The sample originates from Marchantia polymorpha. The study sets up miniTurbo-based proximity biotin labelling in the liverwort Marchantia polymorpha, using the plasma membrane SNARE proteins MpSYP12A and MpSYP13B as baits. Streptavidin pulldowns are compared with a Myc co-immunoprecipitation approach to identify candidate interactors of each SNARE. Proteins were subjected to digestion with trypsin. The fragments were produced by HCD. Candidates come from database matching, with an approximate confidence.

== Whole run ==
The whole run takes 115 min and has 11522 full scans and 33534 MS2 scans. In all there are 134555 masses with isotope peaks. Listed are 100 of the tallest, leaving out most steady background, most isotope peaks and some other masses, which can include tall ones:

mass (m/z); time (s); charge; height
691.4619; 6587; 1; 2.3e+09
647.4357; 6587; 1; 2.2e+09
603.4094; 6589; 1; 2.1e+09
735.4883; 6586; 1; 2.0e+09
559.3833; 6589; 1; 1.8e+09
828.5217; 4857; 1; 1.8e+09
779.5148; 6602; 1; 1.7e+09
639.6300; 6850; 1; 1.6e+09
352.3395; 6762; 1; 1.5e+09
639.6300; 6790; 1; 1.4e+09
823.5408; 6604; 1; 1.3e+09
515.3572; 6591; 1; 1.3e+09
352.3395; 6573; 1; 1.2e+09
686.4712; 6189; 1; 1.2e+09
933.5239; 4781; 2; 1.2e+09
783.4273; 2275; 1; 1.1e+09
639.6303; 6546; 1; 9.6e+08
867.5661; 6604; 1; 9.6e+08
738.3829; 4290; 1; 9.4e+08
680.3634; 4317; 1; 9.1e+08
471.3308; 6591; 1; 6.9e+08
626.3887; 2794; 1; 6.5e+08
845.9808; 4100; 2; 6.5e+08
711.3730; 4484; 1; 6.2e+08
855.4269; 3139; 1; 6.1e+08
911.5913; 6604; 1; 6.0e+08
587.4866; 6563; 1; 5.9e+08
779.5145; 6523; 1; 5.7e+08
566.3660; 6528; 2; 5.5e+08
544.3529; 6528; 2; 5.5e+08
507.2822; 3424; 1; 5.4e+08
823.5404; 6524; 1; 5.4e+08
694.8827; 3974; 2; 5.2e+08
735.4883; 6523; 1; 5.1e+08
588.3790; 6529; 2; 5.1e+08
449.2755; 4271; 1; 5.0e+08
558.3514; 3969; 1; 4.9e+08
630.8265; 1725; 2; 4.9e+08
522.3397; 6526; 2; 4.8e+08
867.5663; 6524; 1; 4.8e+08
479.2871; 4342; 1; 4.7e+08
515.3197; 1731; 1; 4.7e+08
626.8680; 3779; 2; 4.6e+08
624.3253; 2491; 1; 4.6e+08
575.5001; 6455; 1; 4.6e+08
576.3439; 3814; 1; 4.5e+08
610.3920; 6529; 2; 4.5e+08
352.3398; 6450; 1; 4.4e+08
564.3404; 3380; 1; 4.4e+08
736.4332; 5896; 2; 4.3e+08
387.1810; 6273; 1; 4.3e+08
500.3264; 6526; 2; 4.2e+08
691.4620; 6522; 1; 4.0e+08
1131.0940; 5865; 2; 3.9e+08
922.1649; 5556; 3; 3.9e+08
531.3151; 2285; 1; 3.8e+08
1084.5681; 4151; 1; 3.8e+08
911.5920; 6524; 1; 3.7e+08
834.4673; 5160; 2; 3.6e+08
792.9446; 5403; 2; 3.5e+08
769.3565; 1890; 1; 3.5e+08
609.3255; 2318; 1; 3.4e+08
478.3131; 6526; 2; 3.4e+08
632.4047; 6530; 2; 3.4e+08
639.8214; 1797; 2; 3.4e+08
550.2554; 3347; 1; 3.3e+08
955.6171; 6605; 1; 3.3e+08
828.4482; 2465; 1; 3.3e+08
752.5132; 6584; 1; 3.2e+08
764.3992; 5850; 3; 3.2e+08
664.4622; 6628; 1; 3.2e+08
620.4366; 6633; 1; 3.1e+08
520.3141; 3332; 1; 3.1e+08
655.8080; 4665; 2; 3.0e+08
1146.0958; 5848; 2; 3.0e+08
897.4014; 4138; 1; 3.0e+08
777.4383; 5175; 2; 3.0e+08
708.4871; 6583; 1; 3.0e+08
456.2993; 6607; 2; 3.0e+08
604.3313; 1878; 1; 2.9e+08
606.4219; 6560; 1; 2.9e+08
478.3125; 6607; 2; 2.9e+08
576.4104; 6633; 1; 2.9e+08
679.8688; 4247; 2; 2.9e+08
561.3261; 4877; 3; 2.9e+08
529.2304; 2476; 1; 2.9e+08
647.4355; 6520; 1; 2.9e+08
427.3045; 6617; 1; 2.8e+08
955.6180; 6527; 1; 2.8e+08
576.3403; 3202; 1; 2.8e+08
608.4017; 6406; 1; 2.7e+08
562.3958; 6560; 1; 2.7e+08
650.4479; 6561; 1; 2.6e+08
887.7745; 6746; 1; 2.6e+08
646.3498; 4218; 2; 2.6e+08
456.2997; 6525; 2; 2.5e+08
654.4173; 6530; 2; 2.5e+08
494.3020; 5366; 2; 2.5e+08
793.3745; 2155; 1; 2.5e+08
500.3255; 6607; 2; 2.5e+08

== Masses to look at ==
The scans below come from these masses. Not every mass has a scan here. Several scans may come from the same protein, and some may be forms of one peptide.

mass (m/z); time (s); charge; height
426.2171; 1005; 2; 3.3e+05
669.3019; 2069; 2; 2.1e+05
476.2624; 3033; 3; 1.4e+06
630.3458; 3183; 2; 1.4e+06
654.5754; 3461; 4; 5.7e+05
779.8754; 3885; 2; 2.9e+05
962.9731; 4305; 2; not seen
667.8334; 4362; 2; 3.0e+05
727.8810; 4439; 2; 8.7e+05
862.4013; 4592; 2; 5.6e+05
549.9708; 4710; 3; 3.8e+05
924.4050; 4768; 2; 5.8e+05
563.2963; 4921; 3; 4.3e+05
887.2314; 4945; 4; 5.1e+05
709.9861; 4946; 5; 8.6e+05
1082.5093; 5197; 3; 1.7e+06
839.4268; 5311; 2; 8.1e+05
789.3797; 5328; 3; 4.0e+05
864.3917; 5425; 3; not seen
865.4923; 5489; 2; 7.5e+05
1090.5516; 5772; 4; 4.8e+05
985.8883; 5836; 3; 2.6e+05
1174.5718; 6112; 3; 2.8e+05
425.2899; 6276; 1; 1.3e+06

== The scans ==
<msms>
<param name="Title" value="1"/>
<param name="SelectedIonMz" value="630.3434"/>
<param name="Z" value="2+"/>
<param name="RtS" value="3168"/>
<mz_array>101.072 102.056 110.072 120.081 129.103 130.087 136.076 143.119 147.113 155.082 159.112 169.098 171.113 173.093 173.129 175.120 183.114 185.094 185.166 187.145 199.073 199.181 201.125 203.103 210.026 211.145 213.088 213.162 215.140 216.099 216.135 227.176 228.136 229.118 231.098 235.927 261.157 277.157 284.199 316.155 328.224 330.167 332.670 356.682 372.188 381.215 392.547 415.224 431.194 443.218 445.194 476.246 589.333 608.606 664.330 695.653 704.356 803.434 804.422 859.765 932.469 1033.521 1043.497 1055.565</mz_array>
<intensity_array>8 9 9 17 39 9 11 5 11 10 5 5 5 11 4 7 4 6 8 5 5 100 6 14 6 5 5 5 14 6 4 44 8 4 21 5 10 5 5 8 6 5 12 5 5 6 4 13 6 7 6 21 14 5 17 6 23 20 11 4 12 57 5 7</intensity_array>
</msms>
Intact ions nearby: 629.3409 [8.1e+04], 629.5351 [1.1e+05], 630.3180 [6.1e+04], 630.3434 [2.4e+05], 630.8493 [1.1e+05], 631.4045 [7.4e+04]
Possible peptides:
1) LITEVDISQNK - 0.99
From: Leucine-rich repeat-containing N-terminal plant-type domain-containing protein (AXG93_3857s1170, A0A176W3A1)
Peaks accounted for: 101.072 immonium Q; 102.056 immonium E; 129.103 y1-H2O; 130.087 y1-NH3; 147.113 y1; 173.129 int(IS-CO); 183.114 int(IS-H2O); 187.145 int(IT-CO); 199.181 a2; 201.125 int(IS); 203.103 int(TE-CO); 213.088 int(TE-H2O); 215.140 int(IT); 216.099 int(SQ); 227.176 b2; 229.118 int(EV); 231.098 int(TE); 261.157 y2; 328.224 b3; 330.167 int(TEV); 372.188 y3-NH3; 445.194 int(TEVD); 476.246 y4; 589.333 y5; 704.356 y6; 803.434 y7; 932.469 y8; 1033.521 y9

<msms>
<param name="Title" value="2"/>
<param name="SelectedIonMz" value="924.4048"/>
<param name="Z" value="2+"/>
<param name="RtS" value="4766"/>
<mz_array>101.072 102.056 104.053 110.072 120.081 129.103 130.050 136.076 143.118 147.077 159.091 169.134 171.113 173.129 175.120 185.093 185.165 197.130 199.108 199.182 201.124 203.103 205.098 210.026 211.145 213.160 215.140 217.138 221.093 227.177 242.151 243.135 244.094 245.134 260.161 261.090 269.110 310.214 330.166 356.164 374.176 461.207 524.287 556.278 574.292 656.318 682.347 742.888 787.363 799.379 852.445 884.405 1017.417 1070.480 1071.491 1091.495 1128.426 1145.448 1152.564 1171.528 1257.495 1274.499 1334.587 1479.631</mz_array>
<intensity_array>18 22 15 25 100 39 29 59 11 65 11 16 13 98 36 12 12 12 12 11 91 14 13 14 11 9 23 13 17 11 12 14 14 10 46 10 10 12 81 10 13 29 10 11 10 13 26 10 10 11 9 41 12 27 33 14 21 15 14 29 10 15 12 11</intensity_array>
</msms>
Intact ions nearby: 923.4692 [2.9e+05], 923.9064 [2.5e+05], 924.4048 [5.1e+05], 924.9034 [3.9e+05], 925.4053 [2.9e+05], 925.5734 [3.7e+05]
Possible peptides:
1) SLEMLENEDMHMQIQ - 0.99
From: Uncharacterized protein (AXG93_2841s1000, A0A176WR28)
Peaks accounted for: 101.072 immonium Q; 102.056 immonium E; 104.053 immonium M; 110.072 immonium H; 130.050 y1-NH3; 147.077 y1; 173.129 a2; 201.124 b2; 217.138 int(ML-CO); 242.151 y2-H2O; 243.135 y2-NH3; 244.094 int(EN); 245.134 int(ML); 260.161 y2; 261.090 int(EM); 269.110 int(MH); 330.166 b3; 356.164 int(LEM-H2O); 374.176 int(LEM); 461.207 b4; 556.278 b5-H2O; 574.292 b5; 656.318 y5; 787.363 y6; 1257.495 y10-NH3

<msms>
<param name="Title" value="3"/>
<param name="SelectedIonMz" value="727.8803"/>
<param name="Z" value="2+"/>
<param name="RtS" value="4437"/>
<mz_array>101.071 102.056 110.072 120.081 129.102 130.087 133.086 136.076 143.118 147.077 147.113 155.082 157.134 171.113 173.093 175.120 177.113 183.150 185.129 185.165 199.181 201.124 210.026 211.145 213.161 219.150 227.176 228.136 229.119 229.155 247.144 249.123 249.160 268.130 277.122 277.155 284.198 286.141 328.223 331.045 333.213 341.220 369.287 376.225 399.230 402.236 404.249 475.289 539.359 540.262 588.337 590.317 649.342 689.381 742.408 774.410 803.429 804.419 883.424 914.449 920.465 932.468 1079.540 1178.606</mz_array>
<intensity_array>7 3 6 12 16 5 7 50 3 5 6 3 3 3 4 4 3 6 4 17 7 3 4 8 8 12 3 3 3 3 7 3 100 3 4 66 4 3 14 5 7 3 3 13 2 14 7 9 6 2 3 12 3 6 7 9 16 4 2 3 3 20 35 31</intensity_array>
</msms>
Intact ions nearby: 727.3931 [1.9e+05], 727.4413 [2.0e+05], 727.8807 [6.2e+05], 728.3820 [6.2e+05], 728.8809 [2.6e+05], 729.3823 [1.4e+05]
Possible peptides:
1) YIVFENVDAASVK - 0.99
From: V-type proton ATPase subunit D (Mp_3g08620, A0AAF6AYR2)
Peaks accounted for: 102.056 immonium E; 120.081 immonium F; 129.102 y1-H2O; 130.087 y1-NH3; 136.076 immonium Y; 147.113 y1; 185.165 int(IV-CO); 213.161 int(IV); 219.150 int(VF-CO); 229.155 y2-NH3; 247.144 int(VF); 249.160 a2; 277.155 b2; 286.141 int(VDA); 333.213 y3; 376.225 b3; 404.249 y4; 475.289 y5; 590.317 y6; 689.381 y7; 803.429 y8; 914.449 y9-H2O; 932.468 y9; 1079.540 y10; 1178.606 y11

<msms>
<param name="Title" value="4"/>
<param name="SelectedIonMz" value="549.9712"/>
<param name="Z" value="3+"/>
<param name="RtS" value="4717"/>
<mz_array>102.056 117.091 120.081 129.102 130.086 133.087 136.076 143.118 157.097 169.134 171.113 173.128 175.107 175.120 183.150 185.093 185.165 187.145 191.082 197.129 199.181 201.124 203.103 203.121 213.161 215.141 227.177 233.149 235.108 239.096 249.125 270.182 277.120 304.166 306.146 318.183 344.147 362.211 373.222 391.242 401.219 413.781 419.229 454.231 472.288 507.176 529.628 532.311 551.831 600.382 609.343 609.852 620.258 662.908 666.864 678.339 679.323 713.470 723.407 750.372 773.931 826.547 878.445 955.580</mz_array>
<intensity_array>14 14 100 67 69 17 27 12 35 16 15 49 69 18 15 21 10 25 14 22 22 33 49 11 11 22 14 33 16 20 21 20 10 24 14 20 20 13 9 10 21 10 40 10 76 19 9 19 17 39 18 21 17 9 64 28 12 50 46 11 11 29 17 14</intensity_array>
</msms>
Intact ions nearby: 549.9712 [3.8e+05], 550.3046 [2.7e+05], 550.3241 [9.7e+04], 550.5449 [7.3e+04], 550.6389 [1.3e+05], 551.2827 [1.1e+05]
Possible peptides:
1) TTIDDFEIIKPISR - 0.99
From: non-specific serine/threonine protein kinase (AXG93_4027s1180, A0A176W8B3)
Peaks accounted for: 102.056 immonium E; 120.081 immonium F; 175.107 a2; 175.120 y1; 185.093 b2-H2O; 203.103 b2; 344.147 int(IDD); 413.781 y7++; 472.288 y4; 507.176 int(DDFE); 551.831 y9++; 600.382 y5; 609.343 y10++; 666.864 y11++; 713.470 y6; 723.407 y12++; 773.931 y13++; 826.547 y7; 955.580 y8

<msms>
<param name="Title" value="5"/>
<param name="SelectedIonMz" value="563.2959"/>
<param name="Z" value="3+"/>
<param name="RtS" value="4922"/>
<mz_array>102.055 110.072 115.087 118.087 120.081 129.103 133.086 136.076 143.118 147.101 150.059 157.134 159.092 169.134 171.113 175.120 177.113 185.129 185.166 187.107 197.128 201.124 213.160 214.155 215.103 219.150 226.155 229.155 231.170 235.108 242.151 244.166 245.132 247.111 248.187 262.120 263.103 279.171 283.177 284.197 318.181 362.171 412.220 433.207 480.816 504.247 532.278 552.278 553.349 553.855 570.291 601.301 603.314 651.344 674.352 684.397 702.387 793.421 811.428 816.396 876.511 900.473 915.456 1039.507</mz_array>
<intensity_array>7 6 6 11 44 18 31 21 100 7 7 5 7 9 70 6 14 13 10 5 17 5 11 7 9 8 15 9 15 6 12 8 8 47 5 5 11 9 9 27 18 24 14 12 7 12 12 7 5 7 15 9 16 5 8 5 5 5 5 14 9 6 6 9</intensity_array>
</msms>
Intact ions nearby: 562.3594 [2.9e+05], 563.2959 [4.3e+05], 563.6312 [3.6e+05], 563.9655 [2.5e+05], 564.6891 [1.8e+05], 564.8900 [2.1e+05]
Possible peptides:
1) AVVDFVAAVGTGPKEPM - 0.98
From: DNA-directed RNA polymerase subunit beta (AXG93_3096s1200, A0A176W9L9)
Peaks accounted for: 102.055 immonium E; 120.081 immonium F; 143.118 a2; 150.059 y1; 171.113 b2; 242.151 int(VAA); 247.111 y2; 283.177 int(GPK); 318.181 int(FVA); 362.171 int(VDF); 412.220 int(GPKE); 433.207 int(DFVA); 504.247 y4; 532.278 b5; 570.291 y12-NH3++; 601.301 y5; 702.387 b7; 816.396 y8; 915.456 y9; 1039.507 y11-H2O

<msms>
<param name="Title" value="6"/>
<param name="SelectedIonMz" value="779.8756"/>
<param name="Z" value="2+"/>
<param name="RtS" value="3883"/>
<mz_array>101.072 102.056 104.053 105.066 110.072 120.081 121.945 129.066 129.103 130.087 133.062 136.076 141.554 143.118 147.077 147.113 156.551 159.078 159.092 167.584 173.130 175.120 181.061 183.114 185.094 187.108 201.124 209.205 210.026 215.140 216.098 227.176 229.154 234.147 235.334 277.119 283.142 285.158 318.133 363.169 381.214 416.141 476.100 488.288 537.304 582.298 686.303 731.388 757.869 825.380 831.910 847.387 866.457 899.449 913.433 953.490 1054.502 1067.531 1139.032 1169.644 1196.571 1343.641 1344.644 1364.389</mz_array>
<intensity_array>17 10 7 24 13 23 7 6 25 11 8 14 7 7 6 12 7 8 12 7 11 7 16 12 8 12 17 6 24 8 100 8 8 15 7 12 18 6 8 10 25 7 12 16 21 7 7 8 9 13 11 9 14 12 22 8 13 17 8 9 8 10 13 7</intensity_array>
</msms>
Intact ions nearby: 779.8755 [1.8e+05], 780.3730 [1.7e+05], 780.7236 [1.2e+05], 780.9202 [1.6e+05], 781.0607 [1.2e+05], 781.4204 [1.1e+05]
Possible peptides:
1) SQFENSSEIGVFSK - 0.99
From: Eukaryotic translation initiation factor 6 (EIF6, A0A176WN80)
Peaks accounted for: 101.072 immonium Q; 102.056 immonium E; 120.081 immonium F; 129.103 y1-H2O; 130.087 y1-NH3; 147.113 y1; 216.098 b2; 234.147 y2; 363.169 b3; 381.214 y3; 537.304 y5; 866.457 y8; 953.490 y9; 1067.531 y10; 1196.571 y11; 1343.641 y12; 1344.644 y12 iso1

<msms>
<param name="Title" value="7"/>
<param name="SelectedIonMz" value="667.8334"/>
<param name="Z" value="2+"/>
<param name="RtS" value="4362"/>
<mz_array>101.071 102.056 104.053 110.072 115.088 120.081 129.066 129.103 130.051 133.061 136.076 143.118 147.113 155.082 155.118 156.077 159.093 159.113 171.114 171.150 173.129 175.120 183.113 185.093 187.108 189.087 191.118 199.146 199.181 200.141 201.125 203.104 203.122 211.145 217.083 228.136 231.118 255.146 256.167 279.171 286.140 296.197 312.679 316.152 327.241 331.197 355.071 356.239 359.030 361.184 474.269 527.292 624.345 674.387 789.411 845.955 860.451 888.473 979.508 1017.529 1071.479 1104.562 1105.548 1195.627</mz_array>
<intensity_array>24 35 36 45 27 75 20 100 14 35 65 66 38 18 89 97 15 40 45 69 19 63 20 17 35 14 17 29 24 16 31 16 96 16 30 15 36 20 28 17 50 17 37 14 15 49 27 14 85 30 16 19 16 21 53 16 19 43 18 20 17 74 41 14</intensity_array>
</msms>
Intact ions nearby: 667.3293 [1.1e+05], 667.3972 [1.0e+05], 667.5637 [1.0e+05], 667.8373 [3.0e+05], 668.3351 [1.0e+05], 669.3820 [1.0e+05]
Possible peptides:
1) VMSEVDSLIADR - 0.99
From: non-specific serine/threonine protein kinase (AXG93_4027s1180, A0A176W8B3)
Peaks accounted for: 102.056 immonium E; 104.053 immonium M; 175.120 y1; 203.122 a2; 231.118 b2; 316.152 int(SEV); 361.184 y3; 474.269 y4; 674.387 y6; 789.411 y7; 888.473 y8; 1017.529 y9; 1104.562 y10

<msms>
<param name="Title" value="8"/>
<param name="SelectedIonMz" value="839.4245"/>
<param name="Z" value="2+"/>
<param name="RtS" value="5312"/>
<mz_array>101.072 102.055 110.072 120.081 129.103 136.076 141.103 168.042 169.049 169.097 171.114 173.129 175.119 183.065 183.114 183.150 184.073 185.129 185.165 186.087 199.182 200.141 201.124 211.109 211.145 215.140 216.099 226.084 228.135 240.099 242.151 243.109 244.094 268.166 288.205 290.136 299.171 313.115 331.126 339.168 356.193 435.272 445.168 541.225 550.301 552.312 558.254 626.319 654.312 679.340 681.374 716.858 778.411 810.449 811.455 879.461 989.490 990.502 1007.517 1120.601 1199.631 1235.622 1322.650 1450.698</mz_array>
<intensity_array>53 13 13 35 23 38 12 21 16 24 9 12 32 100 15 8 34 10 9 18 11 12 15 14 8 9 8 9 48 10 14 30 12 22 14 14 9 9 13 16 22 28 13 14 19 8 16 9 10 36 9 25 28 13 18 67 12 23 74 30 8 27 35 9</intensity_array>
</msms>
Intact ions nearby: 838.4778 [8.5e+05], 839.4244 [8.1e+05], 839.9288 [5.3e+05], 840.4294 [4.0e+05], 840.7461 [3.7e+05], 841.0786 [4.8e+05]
Possible peptides:
1) LNQSDIQTVEDFLR - 0.99
From: Uncharacterized protein (AXG93_2841s1000, A0A176WR28)
Peaks accounted for: 101.072 immonium Q; 102.055 immonium E; 120.081 immonium F; 173.129 int(TV-CO); 175.119 y1; 183.114 int(TV-H2O); 200.141 a2; 201.124 int(TV); 211.109 b2-NH3; 216.099 int(QS); 228.135 b2; 242.151 int(IQ); 243.109 int(NQ); 288.205 y2; 313.115 int(QSD-H2O); 331.126 int(QSD); 339.168 b3-NH3; 356.193 b3; 435.272 y3; 445.168 int(NQSD); 541.225 b5-NH3; 550.301 y4; 558.254 b5; 654.312 b6-NH3; 679.340 y5; 716.858 y12-H2O++; 778.411 y6; 879.461 y7; 990.502 y8-NH3; 1007.517 y8; 1120.601 y9; 1235.622 y10; 1322.650 y11

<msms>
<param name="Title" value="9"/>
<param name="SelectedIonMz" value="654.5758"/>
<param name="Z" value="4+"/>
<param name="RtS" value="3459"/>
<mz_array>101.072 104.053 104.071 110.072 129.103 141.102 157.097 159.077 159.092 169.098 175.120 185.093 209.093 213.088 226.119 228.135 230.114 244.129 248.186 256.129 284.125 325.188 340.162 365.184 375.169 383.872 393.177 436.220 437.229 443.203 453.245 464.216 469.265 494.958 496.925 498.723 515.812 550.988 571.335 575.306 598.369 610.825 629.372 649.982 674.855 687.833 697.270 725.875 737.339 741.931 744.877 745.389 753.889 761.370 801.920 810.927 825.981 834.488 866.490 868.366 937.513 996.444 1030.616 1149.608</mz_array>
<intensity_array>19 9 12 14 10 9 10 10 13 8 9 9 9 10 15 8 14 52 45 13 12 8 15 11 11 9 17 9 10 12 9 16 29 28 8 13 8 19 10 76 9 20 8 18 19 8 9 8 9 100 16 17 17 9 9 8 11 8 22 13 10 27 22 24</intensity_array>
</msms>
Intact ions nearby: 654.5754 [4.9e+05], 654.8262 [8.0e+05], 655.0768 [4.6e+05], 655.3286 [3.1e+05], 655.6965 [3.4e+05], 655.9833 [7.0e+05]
Possible peptides:
1) LWHQGDMQIGTGAAPDAPGRPSKPQ - 0.90
From: Uncharacterized protein (Mp_7g12790, A0AAF6BYX3)
Peaks accounted for: 101.072 immonium Q; 104.053 immonium M; 110.072 immonium H; 159.092 immonium W; 226.119 y2-H2O; 230.114 int(TGA); 244.129 y2; 284.125 int(APD); 383.872 y11+++; 437.229 b3; 469.265 y9++; 498.723 b8++; 575.306 y11++; 610.825 y12++; 674.855 y14++; 737.339 b6; 744.877 y16-H2O++; 753.889 y16++; 801.920 y17-NH3++; 866.490 y8; 937.513 y9; 996.444 b8; 1149.608 y11

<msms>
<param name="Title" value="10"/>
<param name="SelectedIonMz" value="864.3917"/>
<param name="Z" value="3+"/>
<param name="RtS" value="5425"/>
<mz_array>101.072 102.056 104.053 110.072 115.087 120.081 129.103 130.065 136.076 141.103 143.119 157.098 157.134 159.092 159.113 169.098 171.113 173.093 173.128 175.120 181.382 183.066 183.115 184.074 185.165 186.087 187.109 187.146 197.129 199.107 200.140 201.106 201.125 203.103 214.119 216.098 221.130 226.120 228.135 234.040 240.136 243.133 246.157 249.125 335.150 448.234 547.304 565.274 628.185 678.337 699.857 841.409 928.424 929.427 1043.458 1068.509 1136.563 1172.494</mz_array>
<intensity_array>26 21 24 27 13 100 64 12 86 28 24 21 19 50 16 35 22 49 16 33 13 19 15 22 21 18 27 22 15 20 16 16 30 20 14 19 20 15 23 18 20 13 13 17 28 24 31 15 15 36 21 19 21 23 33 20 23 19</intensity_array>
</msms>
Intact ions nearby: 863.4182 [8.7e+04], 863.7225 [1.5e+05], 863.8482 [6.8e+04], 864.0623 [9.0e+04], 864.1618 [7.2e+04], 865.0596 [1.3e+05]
Possible peptides:
1) VSWGYWGDQPAAVEDSYMVIC[+57.0215]R via the M+2 peak - 0.90
From: non-specific serine/threonine protein kinase (AXG93_4027s1180, A0A176W8B3)
Peaks accounted for: 101.072 immonium Q; 102.056 immonium E; 104.053 immonium M; 136.076 immonium Y; 159.092 immonium W; 159.113 a2; 169.098 b2-H2O; 175.120 y1; 187.109 b2; 240.136 int(PAA); 335.150 y2; 448.234 y3; 547.304 y4; 678.337 y5; 841.409 y6; 928.424 y7; 929.427 y7 iso1; 1043.458 y8; 1172.494 y9

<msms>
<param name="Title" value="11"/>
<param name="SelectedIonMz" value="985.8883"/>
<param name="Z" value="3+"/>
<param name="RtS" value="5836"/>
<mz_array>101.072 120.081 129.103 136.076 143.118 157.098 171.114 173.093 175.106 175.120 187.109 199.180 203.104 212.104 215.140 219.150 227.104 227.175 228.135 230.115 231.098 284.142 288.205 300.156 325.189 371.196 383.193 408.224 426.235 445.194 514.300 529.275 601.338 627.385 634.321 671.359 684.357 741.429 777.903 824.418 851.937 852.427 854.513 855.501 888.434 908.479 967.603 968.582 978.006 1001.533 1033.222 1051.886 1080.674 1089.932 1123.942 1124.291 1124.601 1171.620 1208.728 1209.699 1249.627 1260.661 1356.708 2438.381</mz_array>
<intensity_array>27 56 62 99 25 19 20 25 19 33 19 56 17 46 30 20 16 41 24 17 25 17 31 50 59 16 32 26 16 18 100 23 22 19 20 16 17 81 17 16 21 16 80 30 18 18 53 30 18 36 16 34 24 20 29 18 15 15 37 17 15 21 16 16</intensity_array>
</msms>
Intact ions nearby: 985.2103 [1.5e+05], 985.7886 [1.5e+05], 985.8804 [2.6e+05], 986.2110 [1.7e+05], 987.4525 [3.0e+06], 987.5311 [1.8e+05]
Possible peptides:
1) LITEVDISQNKFSGDVGALLLNLPELR via the M+1 peak - 0.90
From: Leucine-rich repeat-containing N-terminal plant-type domain-containing protein (AXG93_3857s1170, A0A176W3A1)
Peaks accounted for: 101.072 immonium Q; 120.081 immonium F; 175.120 y1; 199.180 a2; 227.175 b2; 228.135 int(VGA); 288.205 y2; 325.189 int(NLP); 445.194 int(TEVD); 514.300 y4; 627.385 y5; 671.359 b6; 741.429 y6; 824.418 b15++; 854.513 y7; 967.603 y8; 1080.674 y9; 1208.728 y11

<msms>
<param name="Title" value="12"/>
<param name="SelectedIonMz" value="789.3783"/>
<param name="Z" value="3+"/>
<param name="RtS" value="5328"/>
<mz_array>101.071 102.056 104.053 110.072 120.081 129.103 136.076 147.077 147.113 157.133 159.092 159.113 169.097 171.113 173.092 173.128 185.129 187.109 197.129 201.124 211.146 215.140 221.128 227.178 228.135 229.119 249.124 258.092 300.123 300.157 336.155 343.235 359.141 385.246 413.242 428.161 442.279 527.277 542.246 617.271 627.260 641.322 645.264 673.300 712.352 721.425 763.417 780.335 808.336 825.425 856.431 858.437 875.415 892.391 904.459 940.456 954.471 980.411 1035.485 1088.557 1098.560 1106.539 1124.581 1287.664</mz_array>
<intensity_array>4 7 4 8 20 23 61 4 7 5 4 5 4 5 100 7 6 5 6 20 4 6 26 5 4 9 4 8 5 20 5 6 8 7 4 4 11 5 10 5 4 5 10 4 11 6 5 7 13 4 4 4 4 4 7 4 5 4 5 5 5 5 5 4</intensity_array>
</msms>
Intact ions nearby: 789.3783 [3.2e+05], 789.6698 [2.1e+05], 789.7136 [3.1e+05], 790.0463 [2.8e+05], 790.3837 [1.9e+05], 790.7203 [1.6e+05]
Possible peptides:
1) IADIPSDLEVAYVPC[+57.0215]TSAGAYPG - 0.99
From: DNA-directed RNA polymerase subunit beta (AXG93_3096s1200, A0A176W9L9)
Peaks accounted for: 102.056 immonium E; 136.076 immonium Y; 157.133 a2; 173.092 y2; 185.129 b2; 300.157 b3; 336.155 y3; 359.141 int(PC[+57.0215]T); 385.246 a4; 413.242 b4; 542.246 int(PSDLE); 712.352 b7; 825.425 b8; 954.471 b9; 980.411 y10; 1124.581 b11; 1287.664 b12

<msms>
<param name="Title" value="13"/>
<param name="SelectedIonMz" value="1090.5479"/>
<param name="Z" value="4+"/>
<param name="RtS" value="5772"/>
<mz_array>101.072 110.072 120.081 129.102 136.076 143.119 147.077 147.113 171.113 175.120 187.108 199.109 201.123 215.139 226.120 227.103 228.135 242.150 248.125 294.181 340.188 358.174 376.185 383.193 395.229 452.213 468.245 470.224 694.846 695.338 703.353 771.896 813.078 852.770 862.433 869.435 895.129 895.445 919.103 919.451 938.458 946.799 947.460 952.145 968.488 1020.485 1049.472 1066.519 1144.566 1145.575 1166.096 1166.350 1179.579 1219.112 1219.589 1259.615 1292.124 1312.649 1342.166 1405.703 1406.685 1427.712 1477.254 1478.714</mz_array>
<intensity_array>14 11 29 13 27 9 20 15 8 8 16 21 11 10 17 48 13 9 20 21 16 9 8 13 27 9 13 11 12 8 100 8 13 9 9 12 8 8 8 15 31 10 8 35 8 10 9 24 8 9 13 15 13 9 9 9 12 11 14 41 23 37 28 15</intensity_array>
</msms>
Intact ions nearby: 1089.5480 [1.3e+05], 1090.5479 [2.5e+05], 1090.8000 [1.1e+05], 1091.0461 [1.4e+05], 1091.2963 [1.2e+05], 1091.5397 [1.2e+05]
Possible peptides:
1) VPQSIDQLRDTLQFLDLSHNDFVGDVPEIQNDNTVTFK via the M+1 peak - 0.55
From: Leucine-rich repeat-containing N-terminal plant-type domain-containing protein (AXG93_3857s1170, A0A176W3A1), if the peptide is right
Peaks accounted for: 101.072 immonium Q; 110.072 immonium H; 120.081 immonium F; 129.102 y1-H2O; 147.113 y1; 199.109 int(PE-CO); 201.123 int(SI); 215.139 int(TL); 226.120 int(PQ); 227.103 int(PE); 242.150 int(QL); 294.181 y2; 340.188 int(PEI); 376.185 int(FLD); 395.229 y3; 468.245 int(PEIQ); 694.846 y12-NH3++; 703.353 y12++; 938.458 y8; 952.145 b25+++; 1066.519 y9; 1405.703 y12; 1427.712 b25++; 1477.254 b26++

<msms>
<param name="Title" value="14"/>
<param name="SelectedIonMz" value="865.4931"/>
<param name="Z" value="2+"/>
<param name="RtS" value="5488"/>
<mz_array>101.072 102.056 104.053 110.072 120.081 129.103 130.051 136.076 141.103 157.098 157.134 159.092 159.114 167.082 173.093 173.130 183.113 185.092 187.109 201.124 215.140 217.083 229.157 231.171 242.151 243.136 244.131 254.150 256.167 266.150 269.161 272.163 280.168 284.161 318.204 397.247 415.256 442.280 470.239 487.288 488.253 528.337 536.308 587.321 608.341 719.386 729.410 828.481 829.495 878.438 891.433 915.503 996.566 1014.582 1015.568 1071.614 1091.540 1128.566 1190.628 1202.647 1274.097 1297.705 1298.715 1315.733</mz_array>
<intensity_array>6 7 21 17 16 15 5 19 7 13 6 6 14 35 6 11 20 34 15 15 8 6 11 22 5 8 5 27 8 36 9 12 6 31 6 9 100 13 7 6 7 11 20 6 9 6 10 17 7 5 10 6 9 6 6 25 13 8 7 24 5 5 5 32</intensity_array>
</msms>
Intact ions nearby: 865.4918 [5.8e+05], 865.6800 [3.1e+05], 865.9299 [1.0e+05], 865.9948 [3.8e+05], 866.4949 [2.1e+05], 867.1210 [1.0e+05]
Possible peptides:
1) KAVTSELVSVGMLPSVL - 0.99
From: DNA-directed RNA polymerase subunit beta (AXG93_3096s1200, A0A176W9L9)
Peaks accounted for: 102.056 immonium E; 104.053 immonium M; 129.103 int(VG-CO); 157.098 int(VG); 159.114 int(VS-CO); 167.082 int(PS-H2O); 173.130 int(VT-CO); 183.113 b2-NH3; 185.092 int(PS); 187.109 int(VS); 201.124 int(VT); 215.140 int(EL-CO); 217.083 int(SE); 231.171 y2; 243.136 int(EL); 244.131 int(SVG); 254.150 int(AVT-H2O); 266.150 int(PSV-H2O); 272.163 int(AVT); 284.161 int(PSV); 318.204 y3; 397.247 y4-H2O; 415.256 y4; 487.288 b5; 528.337 y5; 536.308 b11++; 729.410 b7; 828.481 b8; 915.503 b9; 996.566 b10-H2O; 1014.582 b10; 1071.614 b11; 1202.647 b12; 1297.705 b13-H2O; 1298.715 b13-NH3; 1315.733 b13

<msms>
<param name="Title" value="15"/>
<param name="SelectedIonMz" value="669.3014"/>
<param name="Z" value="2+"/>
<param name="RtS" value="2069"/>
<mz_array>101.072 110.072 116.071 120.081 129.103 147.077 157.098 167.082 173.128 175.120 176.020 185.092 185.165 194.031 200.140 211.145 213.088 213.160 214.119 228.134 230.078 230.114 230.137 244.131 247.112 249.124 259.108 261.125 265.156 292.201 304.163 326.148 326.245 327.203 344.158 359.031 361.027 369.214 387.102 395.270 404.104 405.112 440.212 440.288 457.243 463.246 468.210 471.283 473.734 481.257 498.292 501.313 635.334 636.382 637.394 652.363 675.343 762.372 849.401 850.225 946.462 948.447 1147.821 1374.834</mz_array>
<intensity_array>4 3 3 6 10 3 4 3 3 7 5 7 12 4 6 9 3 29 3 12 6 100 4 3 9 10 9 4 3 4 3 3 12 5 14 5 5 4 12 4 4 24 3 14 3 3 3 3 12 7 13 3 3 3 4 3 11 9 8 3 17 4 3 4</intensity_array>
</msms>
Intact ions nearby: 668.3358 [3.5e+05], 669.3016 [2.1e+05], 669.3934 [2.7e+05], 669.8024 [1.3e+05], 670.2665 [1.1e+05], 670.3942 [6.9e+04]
Possible peptides:
1) EFDPSSGSQVER - 0.99
From: Phospholipid-transporting ATPase (Mp_4g23410, A0AAF6BCY8)
Peaks accounted for: 101.072 immonium Q; 120.081 immonium F; 175.120 y1; 249.124 a2; 259.108 b2-H2O; 304.163 y2; 473.734 y9++; 675.343 y6; 762.372 y7; 849.401 y8; 946.462 y9

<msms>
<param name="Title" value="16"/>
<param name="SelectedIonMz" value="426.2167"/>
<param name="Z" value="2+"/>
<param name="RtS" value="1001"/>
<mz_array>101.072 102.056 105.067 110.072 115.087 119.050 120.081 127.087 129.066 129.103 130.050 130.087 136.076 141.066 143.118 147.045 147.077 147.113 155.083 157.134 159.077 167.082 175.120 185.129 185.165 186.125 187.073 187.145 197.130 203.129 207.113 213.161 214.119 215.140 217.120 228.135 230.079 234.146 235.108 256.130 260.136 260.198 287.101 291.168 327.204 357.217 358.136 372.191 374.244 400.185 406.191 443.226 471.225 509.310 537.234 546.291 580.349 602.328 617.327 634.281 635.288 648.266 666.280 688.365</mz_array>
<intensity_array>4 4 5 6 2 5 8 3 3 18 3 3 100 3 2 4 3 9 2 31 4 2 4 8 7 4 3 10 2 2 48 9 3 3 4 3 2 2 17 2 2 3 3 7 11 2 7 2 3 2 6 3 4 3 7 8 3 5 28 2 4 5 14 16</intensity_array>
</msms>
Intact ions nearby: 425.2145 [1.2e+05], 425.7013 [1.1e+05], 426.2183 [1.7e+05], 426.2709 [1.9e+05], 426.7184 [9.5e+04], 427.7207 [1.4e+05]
Possible peptides:
1) YAAGDNIK - 0.98
From: V-type proton ATPase subunit D (Mp_3g08620, A0AAF6AYR2)
Peaks accounted for: 101.072 int(AG-CO); 129.066 int(AG); 129.103 y1-H2O; 130.087 y1-NH3; 136.076 immonium Y; 147.113 y1; 207.113 a2; 228.135 int(NI); 230.079 int(DN); 235.108 b2; 260.198 y2; 287.101 int(GDN); 357.217 y3-NH3; 358.136 int(AGDN); 374.244 y3; 400.185 int(GDNI); 546.291 y5; 617.327 y6; 688.365 y7

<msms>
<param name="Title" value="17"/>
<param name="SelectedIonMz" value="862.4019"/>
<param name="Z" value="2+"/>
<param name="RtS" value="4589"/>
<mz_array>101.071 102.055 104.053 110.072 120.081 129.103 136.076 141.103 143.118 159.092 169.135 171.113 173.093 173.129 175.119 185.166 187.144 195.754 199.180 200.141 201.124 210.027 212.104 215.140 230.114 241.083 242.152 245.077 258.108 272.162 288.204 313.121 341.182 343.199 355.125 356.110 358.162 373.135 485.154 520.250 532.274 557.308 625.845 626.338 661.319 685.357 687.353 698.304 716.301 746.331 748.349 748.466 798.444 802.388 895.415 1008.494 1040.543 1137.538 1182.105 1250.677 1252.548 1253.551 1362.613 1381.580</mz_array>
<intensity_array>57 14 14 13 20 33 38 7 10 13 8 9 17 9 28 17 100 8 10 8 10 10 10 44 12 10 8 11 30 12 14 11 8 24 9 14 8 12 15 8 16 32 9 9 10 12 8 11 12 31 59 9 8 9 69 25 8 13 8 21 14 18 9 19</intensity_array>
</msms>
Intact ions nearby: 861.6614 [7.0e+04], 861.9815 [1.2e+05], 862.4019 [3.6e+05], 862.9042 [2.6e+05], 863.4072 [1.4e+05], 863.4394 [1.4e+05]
Possible peptides:
1) TIQEDELFSEDELR - 0.99
From: Uncharacterized protein (AXG93_2841s1000, A0A176WR28)
Peaks accounted for: 101.071 immonium Q; 102.055 immonium E; 120.081 immonium F; 175.119 y1; 187.144 a2; 215.140 b2; 230.114 int(QE-CO); 242.152 int(IQ); 245.077 int(ED); 258.108 int(QE); 288.204 y2; 343.199 b3; 355.125 int(QED-H2O); 358.162 int(DEL); 373.135 int(QED); 532.274 y4; 661.319 y5; 698.304 b6-H2O; 716.301 b6; 746.331 y12-H2O++; 748.349 y6; 895.415 y7; 1008.494 y8; 1137.538 y9

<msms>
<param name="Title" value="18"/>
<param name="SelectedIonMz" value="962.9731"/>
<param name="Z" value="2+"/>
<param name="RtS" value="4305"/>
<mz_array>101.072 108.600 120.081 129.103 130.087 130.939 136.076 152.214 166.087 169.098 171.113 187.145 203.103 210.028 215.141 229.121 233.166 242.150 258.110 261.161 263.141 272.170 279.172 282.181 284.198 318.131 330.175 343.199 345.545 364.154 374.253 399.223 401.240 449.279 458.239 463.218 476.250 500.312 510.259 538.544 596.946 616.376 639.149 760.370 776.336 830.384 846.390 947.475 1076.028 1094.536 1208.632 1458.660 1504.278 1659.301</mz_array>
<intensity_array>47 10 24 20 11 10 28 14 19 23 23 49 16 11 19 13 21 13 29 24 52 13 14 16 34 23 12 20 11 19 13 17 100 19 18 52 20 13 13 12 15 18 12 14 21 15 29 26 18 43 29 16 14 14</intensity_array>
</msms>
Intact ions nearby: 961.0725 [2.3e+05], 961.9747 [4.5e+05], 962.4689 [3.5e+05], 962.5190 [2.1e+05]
Possible peptides:
1) TIQEDELFSEDELRAK via the M+2 peak - 0.85
From: Uncharacterized protein (AXG93_2841s1000, A0A176WR28)
Peaks accounted for: 101.072 immonium Q; 120.081 immonium F; 129.103 y1-H2O; 130.087 y1-NH3; 187.145 a2; 215.141 b2; 343.199 b3; 374.253 y3; 616.376 y5; 846.390 y14-NH3++; 947.475 y8; 1094.536 y9

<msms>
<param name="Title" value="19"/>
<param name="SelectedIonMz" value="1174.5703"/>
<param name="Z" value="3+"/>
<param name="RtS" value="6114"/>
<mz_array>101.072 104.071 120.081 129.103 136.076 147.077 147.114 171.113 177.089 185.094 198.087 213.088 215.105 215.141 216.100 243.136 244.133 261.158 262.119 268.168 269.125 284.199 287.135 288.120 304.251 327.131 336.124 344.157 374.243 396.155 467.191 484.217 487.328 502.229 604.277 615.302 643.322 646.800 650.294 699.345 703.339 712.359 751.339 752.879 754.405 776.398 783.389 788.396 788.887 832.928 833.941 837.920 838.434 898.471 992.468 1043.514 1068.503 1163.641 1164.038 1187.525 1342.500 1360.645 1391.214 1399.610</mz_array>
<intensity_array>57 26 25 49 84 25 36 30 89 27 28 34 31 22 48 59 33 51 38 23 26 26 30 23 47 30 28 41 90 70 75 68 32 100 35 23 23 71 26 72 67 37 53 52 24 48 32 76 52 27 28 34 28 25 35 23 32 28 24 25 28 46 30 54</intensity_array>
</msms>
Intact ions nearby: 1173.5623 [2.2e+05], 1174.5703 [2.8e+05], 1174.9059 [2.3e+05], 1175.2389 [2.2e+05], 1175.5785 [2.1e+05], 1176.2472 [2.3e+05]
Possible peptides:
1) FNVDQFPTGTNAIVAVLAYTGYDMEDAMILNK - 0.90
From: DNA-directed RNA polymerase subunit beta (AXG93_3096s1200, A0A176W9L9)
Peaks accounted for: 101.072 immonium Q; 120.081 immonium F; 129.103 y1-H2O; 136.076 immonium Y; 147.114 y1; 244.133 y2-NH3; 261.158 y2; 262.119 b2; 269.125 int(TNA-H2O); 284.199 int(AIV); 287.135 int(TNA); 336.124 int(GYD); 344.157 int(GTNA); 374.243 y3; 487.328 y4; 604.277 b5; 751.339 b6

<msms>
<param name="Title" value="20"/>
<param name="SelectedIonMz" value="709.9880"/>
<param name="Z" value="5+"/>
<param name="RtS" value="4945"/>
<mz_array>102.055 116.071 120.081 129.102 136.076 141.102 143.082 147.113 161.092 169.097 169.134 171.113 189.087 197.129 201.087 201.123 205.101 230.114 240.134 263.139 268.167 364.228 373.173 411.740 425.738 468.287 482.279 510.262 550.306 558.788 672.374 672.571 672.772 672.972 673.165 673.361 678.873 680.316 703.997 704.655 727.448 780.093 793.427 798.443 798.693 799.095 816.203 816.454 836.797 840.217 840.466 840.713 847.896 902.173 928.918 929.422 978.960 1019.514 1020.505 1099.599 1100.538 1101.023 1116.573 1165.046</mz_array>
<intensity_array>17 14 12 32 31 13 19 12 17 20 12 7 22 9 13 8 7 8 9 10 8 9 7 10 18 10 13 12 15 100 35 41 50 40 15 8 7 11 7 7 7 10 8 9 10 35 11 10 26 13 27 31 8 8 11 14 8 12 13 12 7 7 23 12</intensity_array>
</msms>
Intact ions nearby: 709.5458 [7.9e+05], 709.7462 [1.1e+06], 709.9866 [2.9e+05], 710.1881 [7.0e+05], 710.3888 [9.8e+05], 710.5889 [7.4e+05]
Possible peptides:
1) STPAVEKEPVLGGGLELIRQDEKPEINVSELAK - 0.90
From: Uncharacterized protein (Mp_7g12790, A0AAF6BYX3)
Peaks accounted for: 102.055 immonium E; 129.102 y1-H2O; 147.113 y1; 161.092 a2; 189.087 b2; 201.123 y2-NH3; 550.306 y10++; 672.374 y31^5; 672.571 y31^5 iso1; 672.772 y31^5 iso2; 672.972 y31^5 iso3; 678.873 y12++; 780.093 y21+++; 799.095 y22+++; 816.454 b23+++; 836.797 y23+++; 902.173 y25+++; 1099.599 y10

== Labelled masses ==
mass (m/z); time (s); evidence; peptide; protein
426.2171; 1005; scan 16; YAAGDNIK; V-type proton ATPase subunit D (A0AAF6AYR2)
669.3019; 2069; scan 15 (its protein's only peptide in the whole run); EFDPSSGSQVER; Phospholipid-transporting ATPase (A0AAF6BCY8) (rests on one peptide)
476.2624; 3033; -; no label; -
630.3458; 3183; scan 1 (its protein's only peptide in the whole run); LITEVDISQNK; Leucine-rich repeat-containing N-terminal plant-type domain-containing protein (A0A176W3A1) (rests on one peptide)
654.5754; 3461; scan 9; LWHQGDMQIGTGAAPDAPGRPSKPQ; Uncharacterized protein (A0AAF6BYX3)
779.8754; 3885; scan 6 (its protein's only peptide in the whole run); SQFENSSEIGVFSK; EIF6 (rests on one peptide)
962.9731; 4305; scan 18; TIQEDELFSEDELRAK via the M+2 peak; Uncharacterized protein (A0A176WR28)
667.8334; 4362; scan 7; VMSEVDSLIADR; non-specific serine/threonine protein kinase (A0A176W8B3)
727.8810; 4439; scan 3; YIVFENVDAASVK; V-type proton ATPase subunit D (A0AAF6AYR2)
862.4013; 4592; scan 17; TIQEDELFSEDELR; Uncharacterized protein (A0A176WR28)
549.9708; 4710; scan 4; TTIDDFEIIKPISR; non-specific serine/threonine protein kinase (A0A176W8B3)
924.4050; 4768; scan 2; SLEMLENEDMHMQIQ; Uncharacterized protein (A0A176WR28)
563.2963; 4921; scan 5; AVVDFVAAVGTGPKEPM; DNA-directed RNA polymerase subunit beta (A0A176W9L9)
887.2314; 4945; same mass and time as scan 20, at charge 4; STPAVEKEPVLGGGLELIRQDEKPEINVSELAK; Uncharacterized protein (A0AAF6BYX3)
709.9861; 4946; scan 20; STPAVEKEPVLGGGLELIRQDEKPEINVSELAK; Uncharacterized protein (A0AAF6BYX3)
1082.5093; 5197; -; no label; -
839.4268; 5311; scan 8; LNQSDIQTVEDFLR; Uncharacterized protein (A0A176WR28)
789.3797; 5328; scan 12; IADIPSDLEVAYVPC[+57.0215]TSAGAYPG; DNA-directed RNA polymerase subunit beta (A0A176W9L9)
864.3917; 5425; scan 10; VSWGYWGDQPAAVEDSYMVIC[+57.0215]R via the M+2 peak; non-specific serine/threonine protein kinase (A0A176W8B3)
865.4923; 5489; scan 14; KAVTSELVSVGMLPSVL; DNA-directed RNA polymerase subunit beta (A0A176W9L9)
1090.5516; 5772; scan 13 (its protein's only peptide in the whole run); VPQSIDQLRDTLQFLDLSHNDFVGDVPEIQNDNTVTFK via the M+1 peak (uncertain); Leucine-rich repeat-containing N-terminal plant-type domain-containing protein (A0A176W3A1), if the peptide is right (rests on one peptide)
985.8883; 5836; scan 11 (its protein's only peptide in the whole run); LITEVDISQNKFSGDVGALLLNLPELR via the M+1 peak; Leucine-rich repeat-containing N-terminal plant-type domain-containing protein (A0A176W3A1) (rests on one peptide)
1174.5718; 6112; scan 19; FNVDQFPTGTNAIVAVLAYTGYDMEDAMILNK; DNA-directed RNA polymerase subunit beta (A0A176W9L9)
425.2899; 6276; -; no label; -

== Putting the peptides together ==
- Scans 1 and 11: 2 peptides of Leucine-rich repeat-containing N-terminal plant-type domain-containing protein (AXG93_3857s1170, A0A176W3A1). These scans cover residues 523-549 of its 672 residues. Scan 13 may belong here too.
- Scans 2, 8, 17 and 18: 4 peptides of Uncharacterized protein (AXG93_2841s1000, A0A176WR28). These scans cover residues 269-282 and 631-661 of its 746 residues.
- Scans 3 and 16: 2 peptides of V-type proton ATPase subunit D (Mp_3g08620, A0AAF6AYR2). These scans cover residues 75-95 of its 293 residues.
- Scans 4, 7 and 10: 3 peptides of non-specific serine/threonine protein kinase (AXG93_4027s1180, A0A176W8B3). These scans cover residues 442-453, 527-548 and 827-840 of its 1243 residues.
- Scans 5, 12, 14 and 19: 4 peptides of DNA-directed RNA polymerase subunit beta (AXG93_3096s1200, A0A176W9L9). These scans cover residues 552-568, 611-633, 762-793 and 889-905 of its 1196 residues.
- Scans 9 and 20: 2 peptides of Uncharacterized protein (Mp_7g12790, A0AAF6BYX3). These scans cover residues 86-118 and 142-166 of its 463 residues.